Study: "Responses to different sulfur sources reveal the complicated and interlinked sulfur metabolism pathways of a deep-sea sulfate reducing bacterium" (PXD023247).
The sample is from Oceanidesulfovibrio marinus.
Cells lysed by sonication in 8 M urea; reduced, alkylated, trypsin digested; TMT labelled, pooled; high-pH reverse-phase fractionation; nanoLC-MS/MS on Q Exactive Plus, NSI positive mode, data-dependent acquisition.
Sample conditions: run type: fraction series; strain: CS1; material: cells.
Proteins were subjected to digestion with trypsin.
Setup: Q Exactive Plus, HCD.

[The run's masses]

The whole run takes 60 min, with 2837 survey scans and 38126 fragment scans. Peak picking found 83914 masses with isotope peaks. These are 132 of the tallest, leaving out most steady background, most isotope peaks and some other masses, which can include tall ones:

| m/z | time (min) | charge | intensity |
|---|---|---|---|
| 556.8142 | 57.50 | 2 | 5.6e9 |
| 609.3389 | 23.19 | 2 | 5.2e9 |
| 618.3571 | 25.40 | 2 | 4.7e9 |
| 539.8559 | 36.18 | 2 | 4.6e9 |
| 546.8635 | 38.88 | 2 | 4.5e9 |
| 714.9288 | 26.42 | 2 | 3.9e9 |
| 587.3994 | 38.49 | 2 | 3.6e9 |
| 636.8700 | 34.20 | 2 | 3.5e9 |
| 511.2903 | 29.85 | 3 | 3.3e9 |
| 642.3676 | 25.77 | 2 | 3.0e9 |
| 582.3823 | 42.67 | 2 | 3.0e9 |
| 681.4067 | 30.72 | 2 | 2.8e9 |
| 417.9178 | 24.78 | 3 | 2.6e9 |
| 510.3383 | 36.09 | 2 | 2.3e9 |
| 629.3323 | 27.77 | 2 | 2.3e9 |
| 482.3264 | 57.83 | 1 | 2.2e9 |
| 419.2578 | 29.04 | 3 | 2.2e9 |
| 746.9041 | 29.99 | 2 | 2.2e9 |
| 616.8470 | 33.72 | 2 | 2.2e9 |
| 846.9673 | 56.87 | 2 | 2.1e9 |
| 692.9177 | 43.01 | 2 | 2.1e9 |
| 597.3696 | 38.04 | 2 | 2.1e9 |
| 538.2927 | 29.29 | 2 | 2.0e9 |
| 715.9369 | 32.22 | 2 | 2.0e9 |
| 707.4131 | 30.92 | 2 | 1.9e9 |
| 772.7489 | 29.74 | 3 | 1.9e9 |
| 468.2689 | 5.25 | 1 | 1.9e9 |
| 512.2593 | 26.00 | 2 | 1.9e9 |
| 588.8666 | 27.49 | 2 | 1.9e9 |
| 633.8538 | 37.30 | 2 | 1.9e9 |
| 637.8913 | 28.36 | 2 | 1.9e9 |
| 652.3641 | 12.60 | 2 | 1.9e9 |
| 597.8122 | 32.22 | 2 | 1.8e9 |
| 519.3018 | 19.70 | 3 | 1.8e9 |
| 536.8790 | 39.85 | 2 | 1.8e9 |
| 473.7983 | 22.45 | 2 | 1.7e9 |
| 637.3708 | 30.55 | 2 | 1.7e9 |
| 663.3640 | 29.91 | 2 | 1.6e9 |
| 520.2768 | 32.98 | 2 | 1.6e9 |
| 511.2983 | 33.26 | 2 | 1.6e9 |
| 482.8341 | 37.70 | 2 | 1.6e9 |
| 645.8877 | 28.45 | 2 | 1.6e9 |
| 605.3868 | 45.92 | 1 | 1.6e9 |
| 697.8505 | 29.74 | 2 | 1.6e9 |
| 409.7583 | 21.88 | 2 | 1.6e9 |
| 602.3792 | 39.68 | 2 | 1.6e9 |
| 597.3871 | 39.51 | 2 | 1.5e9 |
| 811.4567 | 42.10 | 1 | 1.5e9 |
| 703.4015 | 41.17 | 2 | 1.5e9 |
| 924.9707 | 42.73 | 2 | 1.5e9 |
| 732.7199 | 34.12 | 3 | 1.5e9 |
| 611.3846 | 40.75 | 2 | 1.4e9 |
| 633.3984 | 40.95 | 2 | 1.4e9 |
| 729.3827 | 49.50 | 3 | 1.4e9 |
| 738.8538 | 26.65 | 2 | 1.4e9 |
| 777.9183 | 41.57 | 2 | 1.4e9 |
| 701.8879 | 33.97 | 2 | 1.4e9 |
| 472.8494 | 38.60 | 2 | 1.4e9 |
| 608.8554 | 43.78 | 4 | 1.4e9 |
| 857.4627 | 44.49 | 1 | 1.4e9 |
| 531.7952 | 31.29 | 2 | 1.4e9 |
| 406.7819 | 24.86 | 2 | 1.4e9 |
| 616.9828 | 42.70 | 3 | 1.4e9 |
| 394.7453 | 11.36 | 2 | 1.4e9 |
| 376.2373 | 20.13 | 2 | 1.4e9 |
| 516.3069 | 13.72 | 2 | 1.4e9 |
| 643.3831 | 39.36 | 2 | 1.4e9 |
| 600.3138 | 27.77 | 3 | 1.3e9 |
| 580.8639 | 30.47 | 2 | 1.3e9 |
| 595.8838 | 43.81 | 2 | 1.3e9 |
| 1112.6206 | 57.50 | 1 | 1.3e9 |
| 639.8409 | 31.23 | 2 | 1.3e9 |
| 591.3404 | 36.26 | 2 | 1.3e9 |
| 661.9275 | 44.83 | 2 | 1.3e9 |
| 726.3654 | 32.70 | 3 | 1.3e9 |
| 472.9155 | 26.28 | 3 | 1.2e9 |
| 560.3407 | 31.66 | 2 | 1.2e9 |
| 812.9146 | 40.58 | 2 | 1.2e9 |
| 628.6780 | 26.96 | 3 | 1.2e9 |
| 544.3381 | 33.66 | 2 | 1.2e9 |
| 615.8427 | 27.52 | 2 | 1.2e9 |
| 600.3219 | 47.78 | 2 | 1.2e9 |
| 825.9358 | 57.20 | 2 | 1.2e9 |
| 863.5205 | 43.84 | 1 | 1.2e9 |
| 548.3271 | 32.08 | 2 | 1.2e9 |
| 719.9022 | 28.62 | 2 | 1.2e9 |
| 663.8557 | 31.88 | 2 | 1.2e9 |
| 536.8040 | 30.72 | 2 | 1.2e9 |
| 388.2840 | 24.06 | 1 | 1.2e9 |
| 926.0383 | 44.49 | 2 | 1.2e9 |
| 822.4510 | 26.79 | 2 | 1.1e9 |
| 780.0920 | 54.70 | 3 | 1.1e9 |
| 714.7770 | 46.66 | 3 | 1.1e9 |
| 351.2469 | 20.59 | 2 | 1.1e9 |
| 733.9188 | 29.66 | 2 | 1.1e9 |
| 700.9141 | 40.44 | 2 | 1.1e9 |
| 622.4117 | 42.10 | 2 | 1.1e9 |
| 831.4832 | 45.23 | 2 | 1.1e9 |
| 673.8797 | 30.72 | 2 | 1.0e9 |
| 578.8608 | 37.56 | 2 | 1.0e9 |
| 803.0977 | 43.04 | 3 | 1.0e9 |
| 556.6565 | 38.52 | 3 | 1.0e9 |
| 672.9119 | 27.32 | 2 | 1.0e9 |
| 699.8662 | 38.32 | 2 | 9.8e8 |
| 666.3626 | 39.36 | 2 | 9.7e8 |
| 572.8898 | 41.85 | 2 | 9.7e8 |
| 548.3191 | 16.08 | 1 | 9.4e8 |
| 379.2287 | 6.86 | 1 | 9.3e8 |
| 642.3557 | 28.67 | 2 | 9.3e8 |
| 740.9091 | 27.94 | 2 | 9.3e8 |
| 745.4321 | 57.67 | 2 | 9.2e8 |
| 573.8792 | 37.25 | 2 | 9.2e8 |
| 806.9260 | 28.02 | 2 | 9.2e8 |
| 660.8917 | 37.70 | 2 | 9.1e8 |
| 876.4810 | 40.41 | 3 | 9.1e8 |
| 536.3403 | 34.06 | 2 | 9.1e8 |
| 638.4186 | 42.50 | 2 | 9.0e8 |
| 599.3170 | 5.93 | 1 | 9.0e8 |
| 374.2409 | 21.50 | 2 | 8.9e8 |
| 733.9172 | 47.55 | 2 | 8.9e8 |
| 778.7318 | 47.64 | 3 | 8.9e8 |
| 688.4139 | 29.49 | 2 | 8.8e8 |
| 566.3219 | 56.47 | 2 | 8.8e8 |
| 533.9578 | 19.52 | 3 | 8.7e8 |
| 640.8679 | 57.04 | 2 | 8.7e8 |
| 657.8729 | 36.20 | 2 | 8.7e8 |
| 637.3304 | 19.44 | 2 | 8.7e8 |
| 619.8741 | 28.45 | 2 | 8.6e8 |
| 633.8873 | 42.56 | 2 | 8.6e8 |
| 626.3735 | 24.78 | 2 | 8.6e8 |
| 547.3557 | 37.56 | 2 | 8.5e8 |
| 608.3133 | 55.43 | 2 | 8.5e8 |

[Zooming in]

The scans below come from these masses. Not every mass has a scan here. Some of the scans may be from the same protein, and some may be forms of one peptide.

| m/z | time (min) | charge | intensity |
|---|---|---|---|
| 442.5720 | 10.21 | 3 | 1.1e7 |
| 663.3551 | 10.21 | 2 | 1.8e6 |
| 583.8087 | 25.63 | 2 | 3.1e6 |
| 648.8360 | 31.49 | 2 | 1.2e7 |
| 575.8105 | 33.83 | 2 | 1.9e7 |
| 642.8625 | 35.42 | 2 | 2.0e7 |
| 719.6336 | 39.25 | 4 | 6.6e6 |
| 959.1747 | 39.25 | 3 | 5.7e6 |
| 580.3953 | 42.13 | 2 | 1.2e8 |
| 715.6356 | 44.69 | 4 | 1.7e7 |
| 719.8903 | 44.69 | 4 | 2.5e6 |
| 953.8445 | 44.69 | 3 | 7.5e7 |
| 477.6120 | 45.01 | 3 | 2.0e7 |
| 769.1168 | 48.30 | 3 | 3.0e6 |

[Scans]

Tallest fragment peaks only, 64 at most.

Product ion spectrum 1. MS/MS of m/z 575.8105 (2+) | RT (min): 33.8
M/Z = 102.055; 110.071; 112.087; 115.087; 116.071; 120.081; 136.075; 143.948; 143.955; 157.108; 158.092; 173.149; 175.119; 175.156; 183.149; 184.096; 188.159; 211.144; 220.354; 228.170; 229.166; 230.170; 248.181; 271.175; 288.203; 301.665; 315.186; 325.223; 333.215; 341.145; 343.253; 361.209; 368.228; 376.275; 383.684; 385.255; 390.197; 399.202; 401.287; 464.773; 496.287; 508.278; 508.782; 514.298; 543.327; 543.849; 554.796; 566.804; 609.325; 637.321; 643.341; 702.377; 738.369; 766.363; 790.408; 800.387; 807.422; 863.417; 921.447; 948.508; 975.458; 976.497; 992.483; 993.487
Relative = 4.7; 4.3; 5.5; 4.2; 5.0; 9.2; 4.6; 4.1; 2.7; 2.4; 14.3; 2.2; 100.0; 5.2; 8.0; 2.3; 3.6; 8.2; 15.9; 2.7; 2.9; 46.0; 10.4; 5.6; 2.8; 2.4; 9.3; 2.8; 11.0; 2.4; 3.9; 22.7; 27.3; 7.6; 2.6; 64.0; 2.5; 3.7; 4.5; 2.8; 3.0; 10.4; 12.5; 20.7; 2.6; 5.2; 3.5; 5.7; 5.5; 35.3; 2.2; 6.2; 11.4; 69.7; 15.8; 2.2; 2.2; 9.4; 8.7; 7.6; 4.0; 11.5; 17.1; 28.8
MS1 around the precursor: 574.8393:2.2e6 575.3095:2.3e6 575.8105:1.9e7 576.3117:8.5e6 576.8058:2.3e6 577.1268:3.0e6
Hits:
- [+229.1629]-MFEEPLR | confident, 99%
Source protein: Phenylacetate--CoA ligase (DQK91_10110, A0A6P1ZHX6)
Fragment matches: [(175.119, "y1"), (288.203, "y2"), (385.255, "y3"), (514.298, "y4"), (643.341, "y5"), (790.408, "y6"), (361.209, "b1"), (508.278, "b2"), (637.321, "b3"), (766.363, "b4"), (863.417, "b5"), (976.497, "b6"), (157.108, "y1-H2O"), (158.092, "y1-NH3"), (271.175, "y2-NH3"), (368.228, "y3-NH3"), (496.287, "y4-H2O"), (333.215, "a1"), (609.325, "a3"), (738.369, "a4"), (948.508, "a6"), (566.804, "precursor-H2O++"), (183.149, "internal-PL-CO"), (211.144, "internal-PL"), (102.055, "E immonium"), (112.087, "R-NH3 immonium"), (120.081, "F immonium"), (230.170, "tag ion")]

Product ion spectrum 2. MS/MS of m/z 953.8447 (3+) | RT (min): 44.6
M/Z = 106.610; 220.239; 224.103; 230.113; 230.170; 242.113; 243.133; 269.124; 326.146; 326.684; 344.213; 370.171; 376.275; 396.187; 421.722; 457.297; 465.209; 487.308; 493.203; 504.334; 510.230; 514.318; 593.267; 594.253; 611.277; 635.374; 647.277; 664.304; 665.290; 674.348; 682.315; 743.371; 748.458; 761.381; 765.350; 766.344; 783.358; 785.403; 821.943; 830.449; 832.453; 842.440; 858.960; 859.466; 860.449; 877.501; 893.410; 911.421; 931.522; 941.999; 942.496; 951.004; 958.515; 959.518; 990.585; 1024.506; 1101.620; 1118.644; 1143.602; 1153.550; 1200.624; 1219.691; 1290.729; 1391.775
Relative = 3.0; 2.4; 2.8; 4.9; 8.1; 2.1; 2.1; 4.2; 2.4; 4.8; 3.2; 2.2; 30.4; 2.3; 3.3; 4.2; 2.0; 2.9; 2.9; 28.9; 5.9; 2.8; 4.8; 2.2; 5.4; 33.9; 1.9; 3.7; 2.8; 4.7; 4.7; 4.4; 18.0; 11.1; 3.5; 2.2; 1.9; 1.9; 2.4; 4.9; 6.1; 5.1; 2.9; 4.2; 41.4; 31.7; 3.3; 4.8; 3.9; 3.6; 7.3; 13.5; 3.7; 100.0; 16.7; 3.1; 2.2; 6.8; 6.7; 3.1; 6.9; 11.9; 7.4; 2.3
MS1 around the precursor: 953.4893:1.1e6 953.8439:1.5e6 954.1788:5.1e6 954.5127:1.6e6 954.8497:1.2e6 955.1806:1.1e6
Hits:
- [+229.1629]-NLGC[+57.0215]SVVPSGPGNTATQIEIMQK[+229.1629] | confident, 99%
Source protein: Phenylacetate--CoA ligase (DQK91_10110, A0A6P1ZHX6)
Fragment matches: [(376.275, "y1"), (504.334, "y2"), (635.374, "y3"), (748.458, "y4"), (877.501, "y5"), (990.585, "y6"), (1118.644, "y7"), (1219.691, "y8"), (1290.729, "y9"), (1391.775, "y10"), (830.449, "y13++"), (858.960, "y14++"), (951.004, "y16++"), (344.213, "b1"), (457.297, "b2"), (514.318, "b3"), (674.348, "b4"), (761.381, "b5"), (860.449, "b6"), (959.518, "b7"), (1143.602, "b9"), (1200.624, "b10"), (487.308, "y2-NH3"), (1101.620, "y7-NH3"), (821.943, "y13-NH3++"), (941.999, "y16-H2O++"), (743.371, "b5-H2O"), (842.440, "b6-H2O"), (942.496, "b7-NH3"), (832.453, "a6"), (931.522, "a7"), (224.103, "internal-PSG-H2O"), (230.113, "internal-TQ"), (242.113, "internal-PSG"), (243.133, "internal-IE"), (269.124, "internal-PGN"), (326.146, "internal-GPGN"), (370.171, "internal-PGNT"), (396.187, "internal-PSGPG"), (510.230, "internal-PSGPGN"), (230.170, "tag ion"), (859.466, "y14++ 13C")]

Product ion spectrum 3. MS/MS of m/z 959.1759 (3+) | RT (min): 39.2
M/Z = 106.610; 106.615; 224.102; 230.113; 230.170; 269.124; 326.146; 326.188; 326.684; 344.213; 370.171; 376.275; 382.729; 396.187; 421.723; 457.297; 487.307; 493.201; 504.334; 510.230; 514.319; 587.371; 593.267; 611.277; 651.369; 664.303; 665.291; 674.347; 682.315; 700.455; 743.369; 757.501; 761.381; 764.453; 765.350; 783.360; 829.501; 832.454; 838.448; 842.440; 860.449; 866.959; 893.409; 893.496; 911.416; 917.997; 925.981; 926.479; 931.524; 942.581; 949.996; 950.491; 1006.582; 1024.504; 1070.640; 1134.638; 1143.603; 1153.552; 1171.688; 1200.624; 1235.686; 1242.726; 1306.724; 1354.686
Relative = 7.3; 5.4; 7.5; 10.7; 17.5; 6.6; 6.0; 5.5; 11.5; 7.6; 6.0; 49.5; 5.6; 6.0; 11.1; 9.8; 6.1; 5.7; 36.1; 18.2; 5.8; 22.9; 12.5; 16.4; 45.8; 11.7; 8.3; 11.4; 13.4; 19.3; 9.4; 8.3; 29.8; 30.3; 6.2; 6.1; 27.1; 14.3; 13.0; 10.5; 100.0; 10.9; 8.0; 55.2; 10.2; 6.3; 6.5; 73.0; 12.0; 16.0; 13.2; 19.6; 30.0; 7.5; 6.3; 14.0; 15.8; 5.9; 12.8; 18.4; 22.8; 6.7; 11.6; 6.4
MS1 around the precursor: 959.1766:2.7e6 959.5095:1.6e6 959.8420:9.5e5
Relative to scan 2, this peptide measures about 15.99 Da heavier. Recurring here: that scan's b3, b4, b5, b6, b9, b10, y1 and y2. Shifted by that mass: scan 2's y3 to 651.369, y4 to 764.453, y5 to 893.496, y6 to 1006.582, y7 to 1134.638.
Hits:
- [+229.1629]-NLGC[+57.0215]SVVPSGPGNTATQIEIM[+15.9949]QK[+229.1629] | confident, 99%
Source protein: Phenylacetate--CoA ligase (DQK91_10110, A0A6P1ZHX6)
Fragment matches: [(376.275, "y1"), (504.334, "y2"), (651.369, "y3"), (326.188, "y3++"), (764.453, "y4"), (382.729, "y4++"), (893.496, "y5"), (1006.582, "y6"), (1134.638, "y7"), (1235.686, "y8"), (1306.724, "y9"), (838.448, "y13++"), (866.959, "y14++"), (344.213, "b1"), (457.297, "b2"), (514.319, "b3"), (674.347, "b4"), (761.381, "b5"), (860.449, "b6"), (1143.603, "b9"), (1200.624, "b10"), (1354.686, "b12"), (487.307, "y2-NH3"), (587.371, "y3-CH4SO"), (700.455, "y4-CH4SO"), (829.501, "y5-CH4SO"), (942.581, "y6-CH4SO"), (1070.640, "y7-CH4SO"), (1171.688, "y8-CH4SO"), (1242.726, "y9-CH4SO"), (949.996, "y16-H2O++"), (950.491, "y16-NH3++"), (743.369, "b5-H2O"), (842.440, "b6-H2O"), (832.454, "a6"), (230.113, "internal-TQ"), (269.124, "internal-PGN"), (326.146, "internal-GPGN"), (370.171, "internal-PGNT"), (396.187, "internal-PSGPG"), (510.230, "internal-PSGPGN"), (230.170, "tag ion")]

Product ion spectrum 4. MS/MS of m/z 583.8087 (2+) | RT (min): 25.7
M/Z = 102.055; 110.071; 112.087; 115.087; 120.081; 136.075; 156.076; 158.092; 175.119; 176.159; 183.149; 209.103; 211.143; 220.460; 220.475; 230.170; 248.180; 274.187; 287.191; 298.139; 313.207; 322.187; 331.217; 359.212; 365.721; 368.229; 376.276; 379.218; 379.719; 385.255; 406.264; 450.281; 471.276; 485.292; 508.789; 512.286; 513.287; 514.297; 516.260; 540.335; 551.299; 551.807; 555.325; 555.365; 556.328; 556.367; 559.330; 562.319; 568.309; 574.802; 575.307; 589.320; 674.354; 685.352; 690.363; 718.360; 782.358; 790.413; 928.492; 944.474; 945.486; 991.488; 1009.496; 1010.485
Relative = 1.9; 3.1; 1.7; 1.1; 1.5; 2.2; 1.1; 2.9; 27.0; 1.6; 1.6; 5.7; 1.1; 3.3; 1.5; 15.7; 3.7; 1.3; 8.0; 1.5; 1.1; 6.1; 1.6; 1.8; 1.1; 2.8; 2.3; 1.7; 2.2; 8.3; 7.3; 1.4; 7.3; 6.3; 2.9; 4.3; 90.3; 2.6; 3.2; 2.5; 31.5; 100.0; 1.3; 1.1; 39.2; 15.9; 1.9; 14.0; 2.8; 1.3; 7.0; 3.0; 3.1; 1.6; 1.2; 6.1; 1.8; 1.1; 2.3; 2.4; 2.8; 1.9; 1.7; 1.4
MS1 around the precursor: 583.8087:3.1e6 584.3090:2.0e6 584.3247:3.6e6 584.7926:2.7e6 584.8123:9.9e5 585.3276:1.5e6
Relative to scan 1, this peptide measures about 16.00 Da heavier. The peaks in common include that scan's y1, y3, y4 and y6. Moved by the same mass: that scan's b4 to 782.358.
Hits:
- [+229.1629]-M[+15.9949]FEEPLR | likely, 70%
- anything else | unlikely, 30%
Source protein: Phenylacetate--CoA ligase (DQK91_10110, A0A6P1ZHX6), if the peptide is right
Fragment matches: [(175.119, "y1"), (385.255, "y3"), (514.297, "y4"), (790.413, "y6"), (782.358, "b4"), (158.092, "y1-NH3"), (368.229, "y3-NH3"), (589.320, "b3-CH4SO"), (718.360, "b4-CH4SO"), (928.492, "b6-CH4SO"), (551.807, "precursor-CH4SO++"), (574.802, "precursor-H2O++"), (102.055, "E immonium"), (112.087, "R-NH3 immonium"), (120.081, "F immonium"), (230.170, "tag ion")]

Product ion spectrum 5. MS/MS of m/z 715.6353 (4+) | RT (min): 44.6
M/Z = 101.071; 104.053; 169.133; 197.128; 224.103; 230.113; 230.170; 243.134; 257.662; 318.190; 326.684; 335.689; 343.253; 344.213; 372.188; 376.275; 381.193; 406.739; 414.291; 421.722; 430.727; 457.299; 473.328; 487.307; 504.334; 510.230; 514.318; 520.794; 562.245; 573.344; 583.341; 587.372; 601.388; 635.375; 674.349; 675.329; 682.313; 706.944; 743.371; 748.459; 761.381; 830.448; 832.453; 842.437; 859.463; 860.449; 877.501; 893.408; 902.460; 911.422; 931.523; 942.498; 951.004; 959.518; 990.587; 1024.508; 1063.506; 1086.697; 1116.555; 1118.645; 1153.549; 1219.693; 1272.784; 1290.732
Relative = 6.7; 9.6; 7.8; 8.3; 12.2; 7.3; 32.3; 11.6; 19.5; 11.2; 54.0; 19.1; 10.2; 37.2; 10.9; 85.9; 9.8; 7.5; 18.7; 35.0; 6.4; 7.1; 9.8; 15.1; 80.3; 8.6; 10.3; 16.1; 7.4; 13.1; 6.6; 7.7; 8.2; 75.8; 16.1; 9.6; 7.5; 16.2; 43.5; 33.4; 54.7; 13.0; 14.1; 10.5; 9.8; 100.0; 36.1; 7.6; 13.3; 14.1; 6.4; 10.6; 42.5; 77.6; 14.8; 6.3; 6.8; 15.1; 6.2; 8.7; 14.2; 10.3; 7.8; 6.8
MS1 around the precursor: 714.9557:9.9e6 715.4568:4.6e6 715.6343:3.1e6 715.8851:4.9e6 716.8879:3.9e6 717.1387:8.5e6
Same neutral mass as scan 2, in a different charge state and at about the same time. Shared peaks include that scan's y4, y5, y6, y7, y8, y9, y13++ and y16++.
Hits:
- [+229.1629]-NLGC[+57.0215]SVVPSGPGNTATQIEIMQK[+229.1629] | confident, 99%
Source protein: Phenylacetate--CoA ligase (DQK91_10110, A0A6P1ZHX6)
Fragment matches: [(376.275, "y1"), (504.334, "y2"), (635.375, "y3"), (318.190, "y3++"), (748.459, "y4"), (877.501, "y5"), (990.587, "y6"), (1118.645, "y7"), (1219.693, "y8"), (1290.732, "y9"), (830.448, "y13++"), (951.004, "y16++"), (344.213, "b1"), (457.299, "b2"), (514.318, "b3"), (674.349, "b4"), (761.381, "b5"), (860.449, "b6"), (959.518, "b7"), (487.307, "y2-NH3"), (743.371, "b5-H2O"), (842.437, "b6-H2O"), (942.498, "b7-NH3"), (832.453, "a6"), (931.523, "a7"), (169.133, "internal-VP-CO"), (197.128, "internal-VP"), (230.113, "internal-TQ"), (243.134, "internal-IE"), (510.230, "internal-PSGPGN"), (101.071, "Q immonium"), (104.053, "M immonium"), (230.170, "tag ion")]

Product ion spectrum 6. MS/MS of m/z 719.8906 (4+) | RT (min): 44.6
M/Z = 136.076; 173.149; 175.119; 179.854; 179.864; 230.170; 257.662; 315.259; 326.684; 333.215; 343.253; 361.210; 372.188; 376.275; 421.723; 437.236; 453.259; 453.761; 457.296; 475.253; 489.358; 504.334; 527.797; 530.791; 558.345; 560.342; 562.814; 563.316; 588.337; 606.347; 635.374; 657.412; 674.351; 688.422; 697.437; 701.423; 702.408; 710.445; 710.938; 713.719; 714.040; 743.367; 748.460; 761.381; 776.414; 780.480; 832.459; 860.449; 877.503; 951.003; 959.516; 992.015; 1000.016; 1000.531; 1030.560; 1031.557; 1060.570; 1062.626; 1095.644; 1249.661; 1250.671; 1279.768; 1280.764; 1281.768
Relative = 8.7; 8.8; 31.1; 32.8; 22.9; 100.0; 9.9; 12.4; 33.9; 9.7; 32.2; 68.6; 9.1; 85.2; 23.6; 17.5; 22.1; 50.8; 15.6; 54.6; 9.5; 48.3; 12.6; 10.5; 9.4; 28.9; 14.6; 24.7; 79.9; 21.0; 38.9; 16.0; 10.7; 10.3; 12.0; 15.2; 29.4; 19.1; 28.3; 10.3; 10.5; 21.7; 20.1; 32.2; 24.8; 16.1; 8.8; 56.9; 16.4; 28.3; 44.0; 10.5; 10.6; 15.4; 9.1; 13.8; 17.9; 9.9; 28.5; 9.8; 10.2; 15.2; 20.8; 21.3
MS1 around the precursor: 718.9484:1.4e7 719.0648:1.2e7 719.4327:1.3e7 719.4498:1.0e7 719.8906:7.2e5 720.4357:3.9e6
Hits:
- [+229.1629]-NLGC[+57.0215]SVVPSGP[+15.9949]GNTATQIEIMQK[+229.1629] isolated at M+1 | likely, 80%
- [+229.1629]-NLGC[+57.0215]SVVP[+15.9949]SGPGNTATQIEIMQK[+229.1629] isolated at M+1 | unlikely, 5%
- anything else | unlikely, 15%
Source protein: Phenylacetate--CoA ligase (DQK91_10110, A0A6P1ZHX6)
Fragment matches (best match): [(376.275, "y1"), (504.334, "y2"), (635.374, "y3"), (748.460, "y4"), (877.503, "y5"), (457.296, "b2"), (674.351, "b4"), (761.381, "b5"), (860.449, "b6"), (959.516, "b7"), (1000.016, "y17-NH3++"), (743.367, "b5-H2O"), (832.459, "a6"), (230.170, "tag ion")]

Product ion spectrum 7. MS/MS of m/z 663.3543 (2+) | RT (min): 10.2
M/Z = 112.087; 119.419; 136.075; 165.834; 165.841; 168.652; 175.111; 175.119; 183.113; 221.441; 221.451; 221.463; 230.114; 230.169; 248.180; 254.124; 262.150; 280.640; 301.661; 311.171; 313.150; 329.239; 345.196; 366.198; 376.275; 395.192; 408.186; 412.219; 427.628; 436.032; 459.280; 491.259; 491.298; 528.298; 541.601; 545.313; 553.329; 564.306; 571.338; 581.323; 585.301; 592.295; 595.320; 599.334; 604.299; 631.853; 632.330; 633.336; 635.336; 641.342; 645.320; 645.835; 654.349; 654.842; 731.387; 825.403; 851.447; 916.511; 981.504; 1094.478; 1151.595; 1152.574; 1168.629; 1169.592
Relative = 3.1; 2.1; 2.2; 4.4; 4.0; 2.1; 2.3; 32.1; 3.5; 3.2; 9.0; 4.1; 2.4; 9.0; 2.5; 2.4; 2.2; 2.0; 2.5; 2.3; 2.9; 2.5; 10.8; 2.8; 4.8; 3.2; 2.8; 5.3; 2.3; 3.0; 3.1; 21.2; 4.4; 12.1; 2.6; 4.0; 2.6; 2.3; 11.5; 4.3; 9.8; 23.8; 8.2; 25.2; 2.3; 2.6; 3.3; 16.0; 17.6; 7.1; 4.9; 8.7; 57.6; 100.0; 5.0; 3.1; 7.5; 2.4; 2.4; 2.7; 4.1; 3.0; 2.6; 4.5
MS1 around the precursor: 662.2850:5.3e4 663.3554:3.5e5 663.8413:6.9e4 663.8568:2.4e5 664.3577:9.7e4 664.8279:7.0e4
Hits:
- [+229.1629]-DRTEGIYSR | probable, 90%
Source protein: Phenylacetate--CoA ligase (DQK91_10110, A0A6P1ZHX6)
Fragment matches: [(175.119, "y1"), (262.150, "y2"), (595.320, "y5"), (825.403, "y7"), (981.504, "y8"), (491.259, "y8++"), (345.196, "b1"), (731.387, "b4"), (366.198, "b4++"), (1151.595, "b8"), (408.186, "y3-NH3"), (654.349, "precursor-H2O++"), (654.842, "precursor-NH3++"), (112.087, "R-NH3 immonium"), (136.075, "Y immonium"), (230.169, "tag ion")]

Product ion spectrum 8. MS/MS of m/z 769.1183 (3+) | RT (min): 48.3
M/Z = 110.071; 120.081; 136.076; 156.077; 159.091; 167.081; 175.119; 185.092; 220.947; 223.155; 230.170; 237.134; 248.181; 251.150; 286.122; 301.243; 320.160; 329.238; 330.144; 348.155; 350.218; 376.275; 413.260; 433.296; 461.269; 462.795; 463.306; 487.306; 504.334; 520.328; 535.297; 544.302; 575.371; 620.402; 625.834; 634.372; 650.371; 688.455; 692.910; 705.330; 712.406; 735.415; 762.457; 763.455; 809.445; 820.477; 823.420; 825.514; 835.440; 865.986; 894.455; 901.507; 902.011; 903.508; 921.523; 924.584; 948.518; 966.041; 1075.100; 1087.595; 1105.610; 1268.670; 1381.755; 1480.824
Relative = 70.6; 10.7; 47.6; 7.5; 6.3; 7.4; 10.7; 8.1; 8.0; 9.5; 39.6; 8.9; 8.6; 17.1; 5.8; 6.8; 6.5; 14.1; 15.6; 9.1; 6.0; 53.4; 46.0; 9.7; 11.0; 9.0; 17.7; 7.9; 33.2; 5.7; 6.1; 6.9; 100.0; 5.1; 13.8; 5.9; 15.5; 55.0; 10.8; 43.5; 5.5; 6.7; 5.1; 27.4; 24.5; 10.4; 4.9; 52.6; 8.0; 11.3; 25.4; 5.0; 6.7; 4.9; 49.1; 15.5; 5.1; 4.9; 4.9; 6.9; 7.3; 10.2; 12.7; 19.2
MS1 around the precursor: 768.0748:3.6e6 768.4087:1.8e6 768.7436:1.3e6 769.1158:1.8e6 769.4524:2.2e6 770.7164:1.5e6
Hits:
- [+229.1629]-VTGYIGTPSYLVHLAQK[+229.1629] | confident, 99%
Source protein: Phenylacetate--CoA ligase (DQK91_10110, A0A6P1ZHX6)
Fragment matches: [(376.275, "y1"), (504.334, "y2"), (575.371, "y3"), (688.455, "y4"), (825.514, "y5"), (413.260, "y5++"), (924.584, "y6"), (462.795, "y6++"), (692.910, "y10++"), (329.238, "b1"), (487.306, "b3"), (650.371, "b4"), (763.455, "b5"), (820.477, "b6"), (921.523, "b7"), (1105.610, "b9"), (1268.670, "b10"), (1381.755, "b11"), (1480.824, "b12"), (809.445, "b13++"), (865.986, "b14++"), (901.507, "b15++"), (903.508, "b7-H2O"), (1087.595, "b9-H2O"), (301.243, "a1"), (167.081, "internal-PS-H2O"), (185.092, "internal-PS"), (223.155, "internal-HL-CO"), (237.134, "internal-VH"), (251.150, "internal-HL"), (330.144, "internal-PSY-H2O"), (348.155, "internal-PSY"), (350.218, "internal-LVH"), (110.071, "H immonium"), (136.076, "Y immonium"), (230.170, "tag ion"), (902.011, "b15++ 13C")]

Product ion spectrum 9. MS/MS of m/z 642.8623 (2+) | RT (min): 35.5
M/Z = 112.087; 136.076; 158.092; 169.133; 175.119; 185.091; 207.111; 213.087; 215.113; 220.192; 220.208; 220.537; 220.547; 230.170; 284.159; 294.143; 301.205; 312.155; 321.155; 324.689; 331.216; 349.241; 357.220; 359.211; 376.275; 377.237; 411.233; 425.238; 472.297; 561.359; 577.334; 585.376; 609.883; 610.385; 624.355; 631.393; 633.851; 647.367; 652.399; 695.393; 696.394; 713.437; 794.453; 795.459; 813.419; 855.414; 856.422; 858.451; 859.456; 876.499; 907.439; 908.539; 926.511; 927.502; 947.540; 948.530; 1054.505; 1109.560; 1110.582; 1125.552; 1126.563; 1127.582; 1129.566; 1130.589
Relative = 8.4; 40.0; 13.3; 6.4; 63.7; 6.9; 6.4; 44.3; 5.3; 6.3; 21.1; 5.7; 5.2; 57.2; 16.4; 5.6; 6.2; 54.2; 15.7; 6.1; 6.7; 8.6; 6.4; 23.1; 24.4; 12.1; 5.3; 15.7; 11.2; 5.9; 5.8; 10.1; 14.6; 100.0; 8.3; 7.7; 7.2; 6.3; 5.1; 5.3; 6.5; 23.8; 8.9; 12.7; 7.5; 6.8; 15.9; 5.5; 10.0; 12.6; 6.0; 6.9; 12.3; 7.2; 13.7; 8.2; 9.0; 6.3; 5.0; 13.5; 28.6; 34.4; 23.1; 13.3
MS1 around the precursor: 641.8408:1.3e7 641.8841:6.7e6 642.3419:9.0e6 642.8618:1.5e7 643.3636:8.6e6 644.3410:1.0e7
Hits:
- [+229.1629]-ELLQYAYR | confident, 99%
Source protein: Phenylacetate--CoA ligase (DQK91_10110, A0A6P1ZHX6)
Fragment matches: [(175.119, "y1"), (813.419, "y6"), (926.511, "y7"), (359.211, "b1"), (472.297, "b2"), (585.376, "b3"), (713.437, "b4"), (876.499, "b5"), (947.540, "b6"), (1110.582, "b7"), (158.092, "y1-NH3"), (321.155, "y2-NH3"), (331.216, "a1"), (633.851, "precursor-H2O++"), (112.087, "R-NH3 immonium"), (136.076, "Y immonium"), (230.170, "tag ion")]

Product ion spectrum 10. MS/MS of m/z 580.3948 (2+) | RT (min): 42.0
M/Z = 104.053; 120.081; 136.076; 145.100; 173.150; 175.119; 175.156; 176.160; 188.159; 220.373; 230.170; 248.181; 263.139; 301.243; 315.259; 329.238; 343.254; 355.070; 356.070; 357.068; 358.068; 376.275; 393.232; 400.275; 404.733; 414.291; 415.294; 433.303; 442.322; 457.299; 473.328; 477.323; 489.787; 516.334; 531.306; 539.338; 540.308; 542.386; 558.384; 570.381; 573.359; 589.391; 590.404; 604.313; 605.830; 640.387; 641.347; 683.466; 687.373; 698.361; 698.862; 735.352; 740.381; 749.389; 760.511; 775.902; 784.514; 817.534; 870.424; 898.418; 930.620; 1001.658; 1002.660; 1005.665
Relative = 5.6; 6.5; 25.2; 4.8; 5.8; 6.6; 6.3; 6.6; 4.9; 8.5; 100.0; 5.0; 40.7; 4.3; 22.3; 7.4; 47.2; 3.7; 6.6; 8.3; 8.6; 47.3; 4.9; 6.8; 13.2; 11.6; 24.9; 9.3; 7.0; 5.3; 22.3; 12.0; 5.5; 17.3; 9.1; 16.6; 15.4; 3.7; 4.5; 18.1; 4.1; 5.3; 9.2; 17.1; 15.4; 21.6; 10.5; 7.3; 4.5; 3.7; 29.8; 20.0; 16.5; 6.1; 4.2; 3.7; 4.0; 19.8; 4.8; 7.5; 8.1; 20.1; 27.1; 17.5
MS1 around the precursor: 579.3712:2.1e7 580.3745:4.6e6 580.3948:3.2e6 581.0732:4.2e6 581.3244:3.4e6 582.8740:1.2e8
Hits:
- [+229.1629]-LGGLLTK[+229.1629] | confident, 99%
Source protein: Phenylacetate--CoA ligase (DQK91_10110, A0A6P1ZHX6)
Fragment matches: [(376.275, "y1"), (477.323, "y2"), (590.404, "y3"), (760.511, "y5"), (817.534, "y6"), (343.254, "b1"), (400.275, "b2"), (457.299, "b3"), (570.381, "b4"), (683.466, "b5"), (784.514, "b6"), (315.259, "a1"), (542.386, "a4"), (230.170, "tag ion")]

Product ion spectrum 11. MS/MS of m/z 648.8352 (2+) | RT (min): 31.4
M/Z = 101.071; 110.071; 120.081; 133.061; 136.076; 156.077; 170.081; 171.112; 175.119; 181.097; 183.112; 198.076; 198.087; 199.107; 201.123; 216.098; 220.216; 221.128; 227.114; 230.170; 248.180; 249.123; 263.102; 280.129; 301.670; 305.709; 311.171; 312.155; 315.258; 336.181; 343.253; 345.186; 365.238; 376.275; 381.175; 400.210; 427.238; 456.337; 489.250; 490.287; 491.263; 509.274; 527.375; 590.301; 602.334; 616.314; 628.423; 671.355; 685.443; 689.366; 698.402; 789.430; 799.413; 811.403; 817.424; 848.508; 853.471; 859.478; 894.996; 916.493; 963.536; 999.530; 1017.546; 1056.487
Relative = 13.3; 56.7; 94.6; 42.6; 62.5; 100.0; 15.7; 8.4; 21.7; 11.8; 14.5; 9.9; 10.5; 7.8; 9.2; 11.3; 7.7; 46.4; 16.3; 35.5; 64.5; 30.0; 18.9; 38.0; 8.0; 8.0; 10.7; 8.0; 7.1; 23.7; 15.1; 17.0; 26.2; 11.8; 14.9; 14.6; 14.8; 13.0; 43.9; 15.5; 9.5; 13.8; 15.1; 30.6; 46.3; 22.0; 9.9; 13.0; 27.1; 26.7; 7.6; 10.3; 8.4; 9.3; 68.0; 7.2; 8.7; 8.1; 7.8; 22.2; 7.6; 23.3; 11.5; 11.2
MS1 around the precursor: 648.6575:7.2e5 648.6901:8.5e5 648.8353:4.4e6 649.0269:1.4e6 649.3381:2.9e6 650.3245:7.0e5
Hits:
- [+229.1629]-SGDISQVTFN | confident, 99%
Source protein: Phenylacetate--CoA ligase (DQK91_10110, A0A6P1ZHX6)
Fragment matches: [(133.061, "y1"), (280.129, "y2"), (381.175, "y3"), (489.250, "b3"), (602.334, "b4"), (689.366, "b5"), (817.424, "b6"), (916.493, "b7"), (1017.546, "b8"), (263.102, "y2-NH3"), (671.355, "b5-H2O"), (799.413, "b6-H2O"), (999.530, "b8-H2O"), (789.430, "a6"), (101.071, "Q immonium"), (120.081, "F immonium"), (230.170, "tag ion")]

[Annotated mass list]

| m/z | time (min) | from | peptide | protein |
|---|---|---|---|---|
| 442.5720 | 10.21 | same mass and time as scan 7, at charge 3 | [+229.1629]-DRTEGIYSR | Phenylacetate--CoA ligase (A0A6P1ZHX6) |
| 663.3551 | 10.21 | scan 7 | [+229.1629]-DRTEGIYSR | Phenylacetate--CoA ligase (A0A6P1ZHX6) |
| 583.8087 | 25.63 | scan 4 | [+229.1629]-M[+15.9949]FEEPLR (uncertain) | Phenylacetate--CoA ligase (A0A6P1ZHX6), if the peptide is right |
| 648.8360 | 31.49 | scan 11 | [+229.1629]-SGDISQVTFN | Phenylacetate--CoA ligase (A0A6P1ZHX6) |
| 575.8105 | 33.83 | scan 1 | [+229.1629]-MFEEPLR | Phenylacetate--CoA ligase (A0A6P1ZHX6) |
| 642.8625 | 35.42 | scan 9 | [+229.1629]-ELLQYAYR | Phenylacetate--CoA ligase (A0A6P1ZHX6) |
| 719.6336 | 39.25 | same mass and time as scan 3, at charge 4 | [+229.1629]-NLGC[+57.0215]SVVPSGPGNTATQIEIM[+15.9949]QK[+229.1629] | Phenylacetate--CoA ligase (A0A6P1ZHX6) |
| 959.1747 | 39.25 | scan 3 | [+229.1629]-NLGC[+57.0215]SVVPSGPGNTATQIEIM[+15.9949]QK[+229.1629] | Phenylacetate--CoA ligase (A0A6P1ZHX6) |
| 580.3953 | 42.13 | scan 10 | [+229.1629]-LGGLLTK[+229.1629] | Phenylacetate--CoA ligase (A0A6P1ZHX6) |
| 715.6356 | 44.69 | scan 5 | [+229.1629]-NLGC[+57.0215]SVVPSGPGNTATQIEIMQK[+229.1629] | Phenylacetate--CoA ligase (A0A6P1ZHX6) |
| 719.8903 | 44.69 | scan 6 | [+229.1629]-NLGC[+57.0215]SVVPSGP[+15.9949]GNTATQIEIMQK[+229.1629] isolated at M+1 (site uncertain) | Phenylacetate--CoA ligase (A0A6P1ZHX6) |
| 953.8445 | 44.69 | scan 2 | [+229.1629]-NLGC[+57.0215]SVVPSGPGNTATQIEIMQK[+229.1629] | Phenylacetate--CoA ligase (A0A6P1ZHX6) |
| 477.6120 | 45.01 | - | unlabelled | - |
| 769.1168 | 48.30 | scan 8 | [+229.1629]-VTGYIGTPSYLVHLAQK[+229.1629] | Phenylacetate--CoA ligase (A0A6P1ZHX6) |

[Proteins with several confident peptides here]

- Scans 1, 2, 3, 5, 6, 7, 8, 9, 10 and 11: 7 peptides of Phenylacetate--CoA ligase (DQK91_10110, A0A6P1ZHX6). These scans cover residues 5-13, 32-39, 85-91, 130-139, 148-177 and 180-196 of its 421 residues. Scan 4 may belong here too.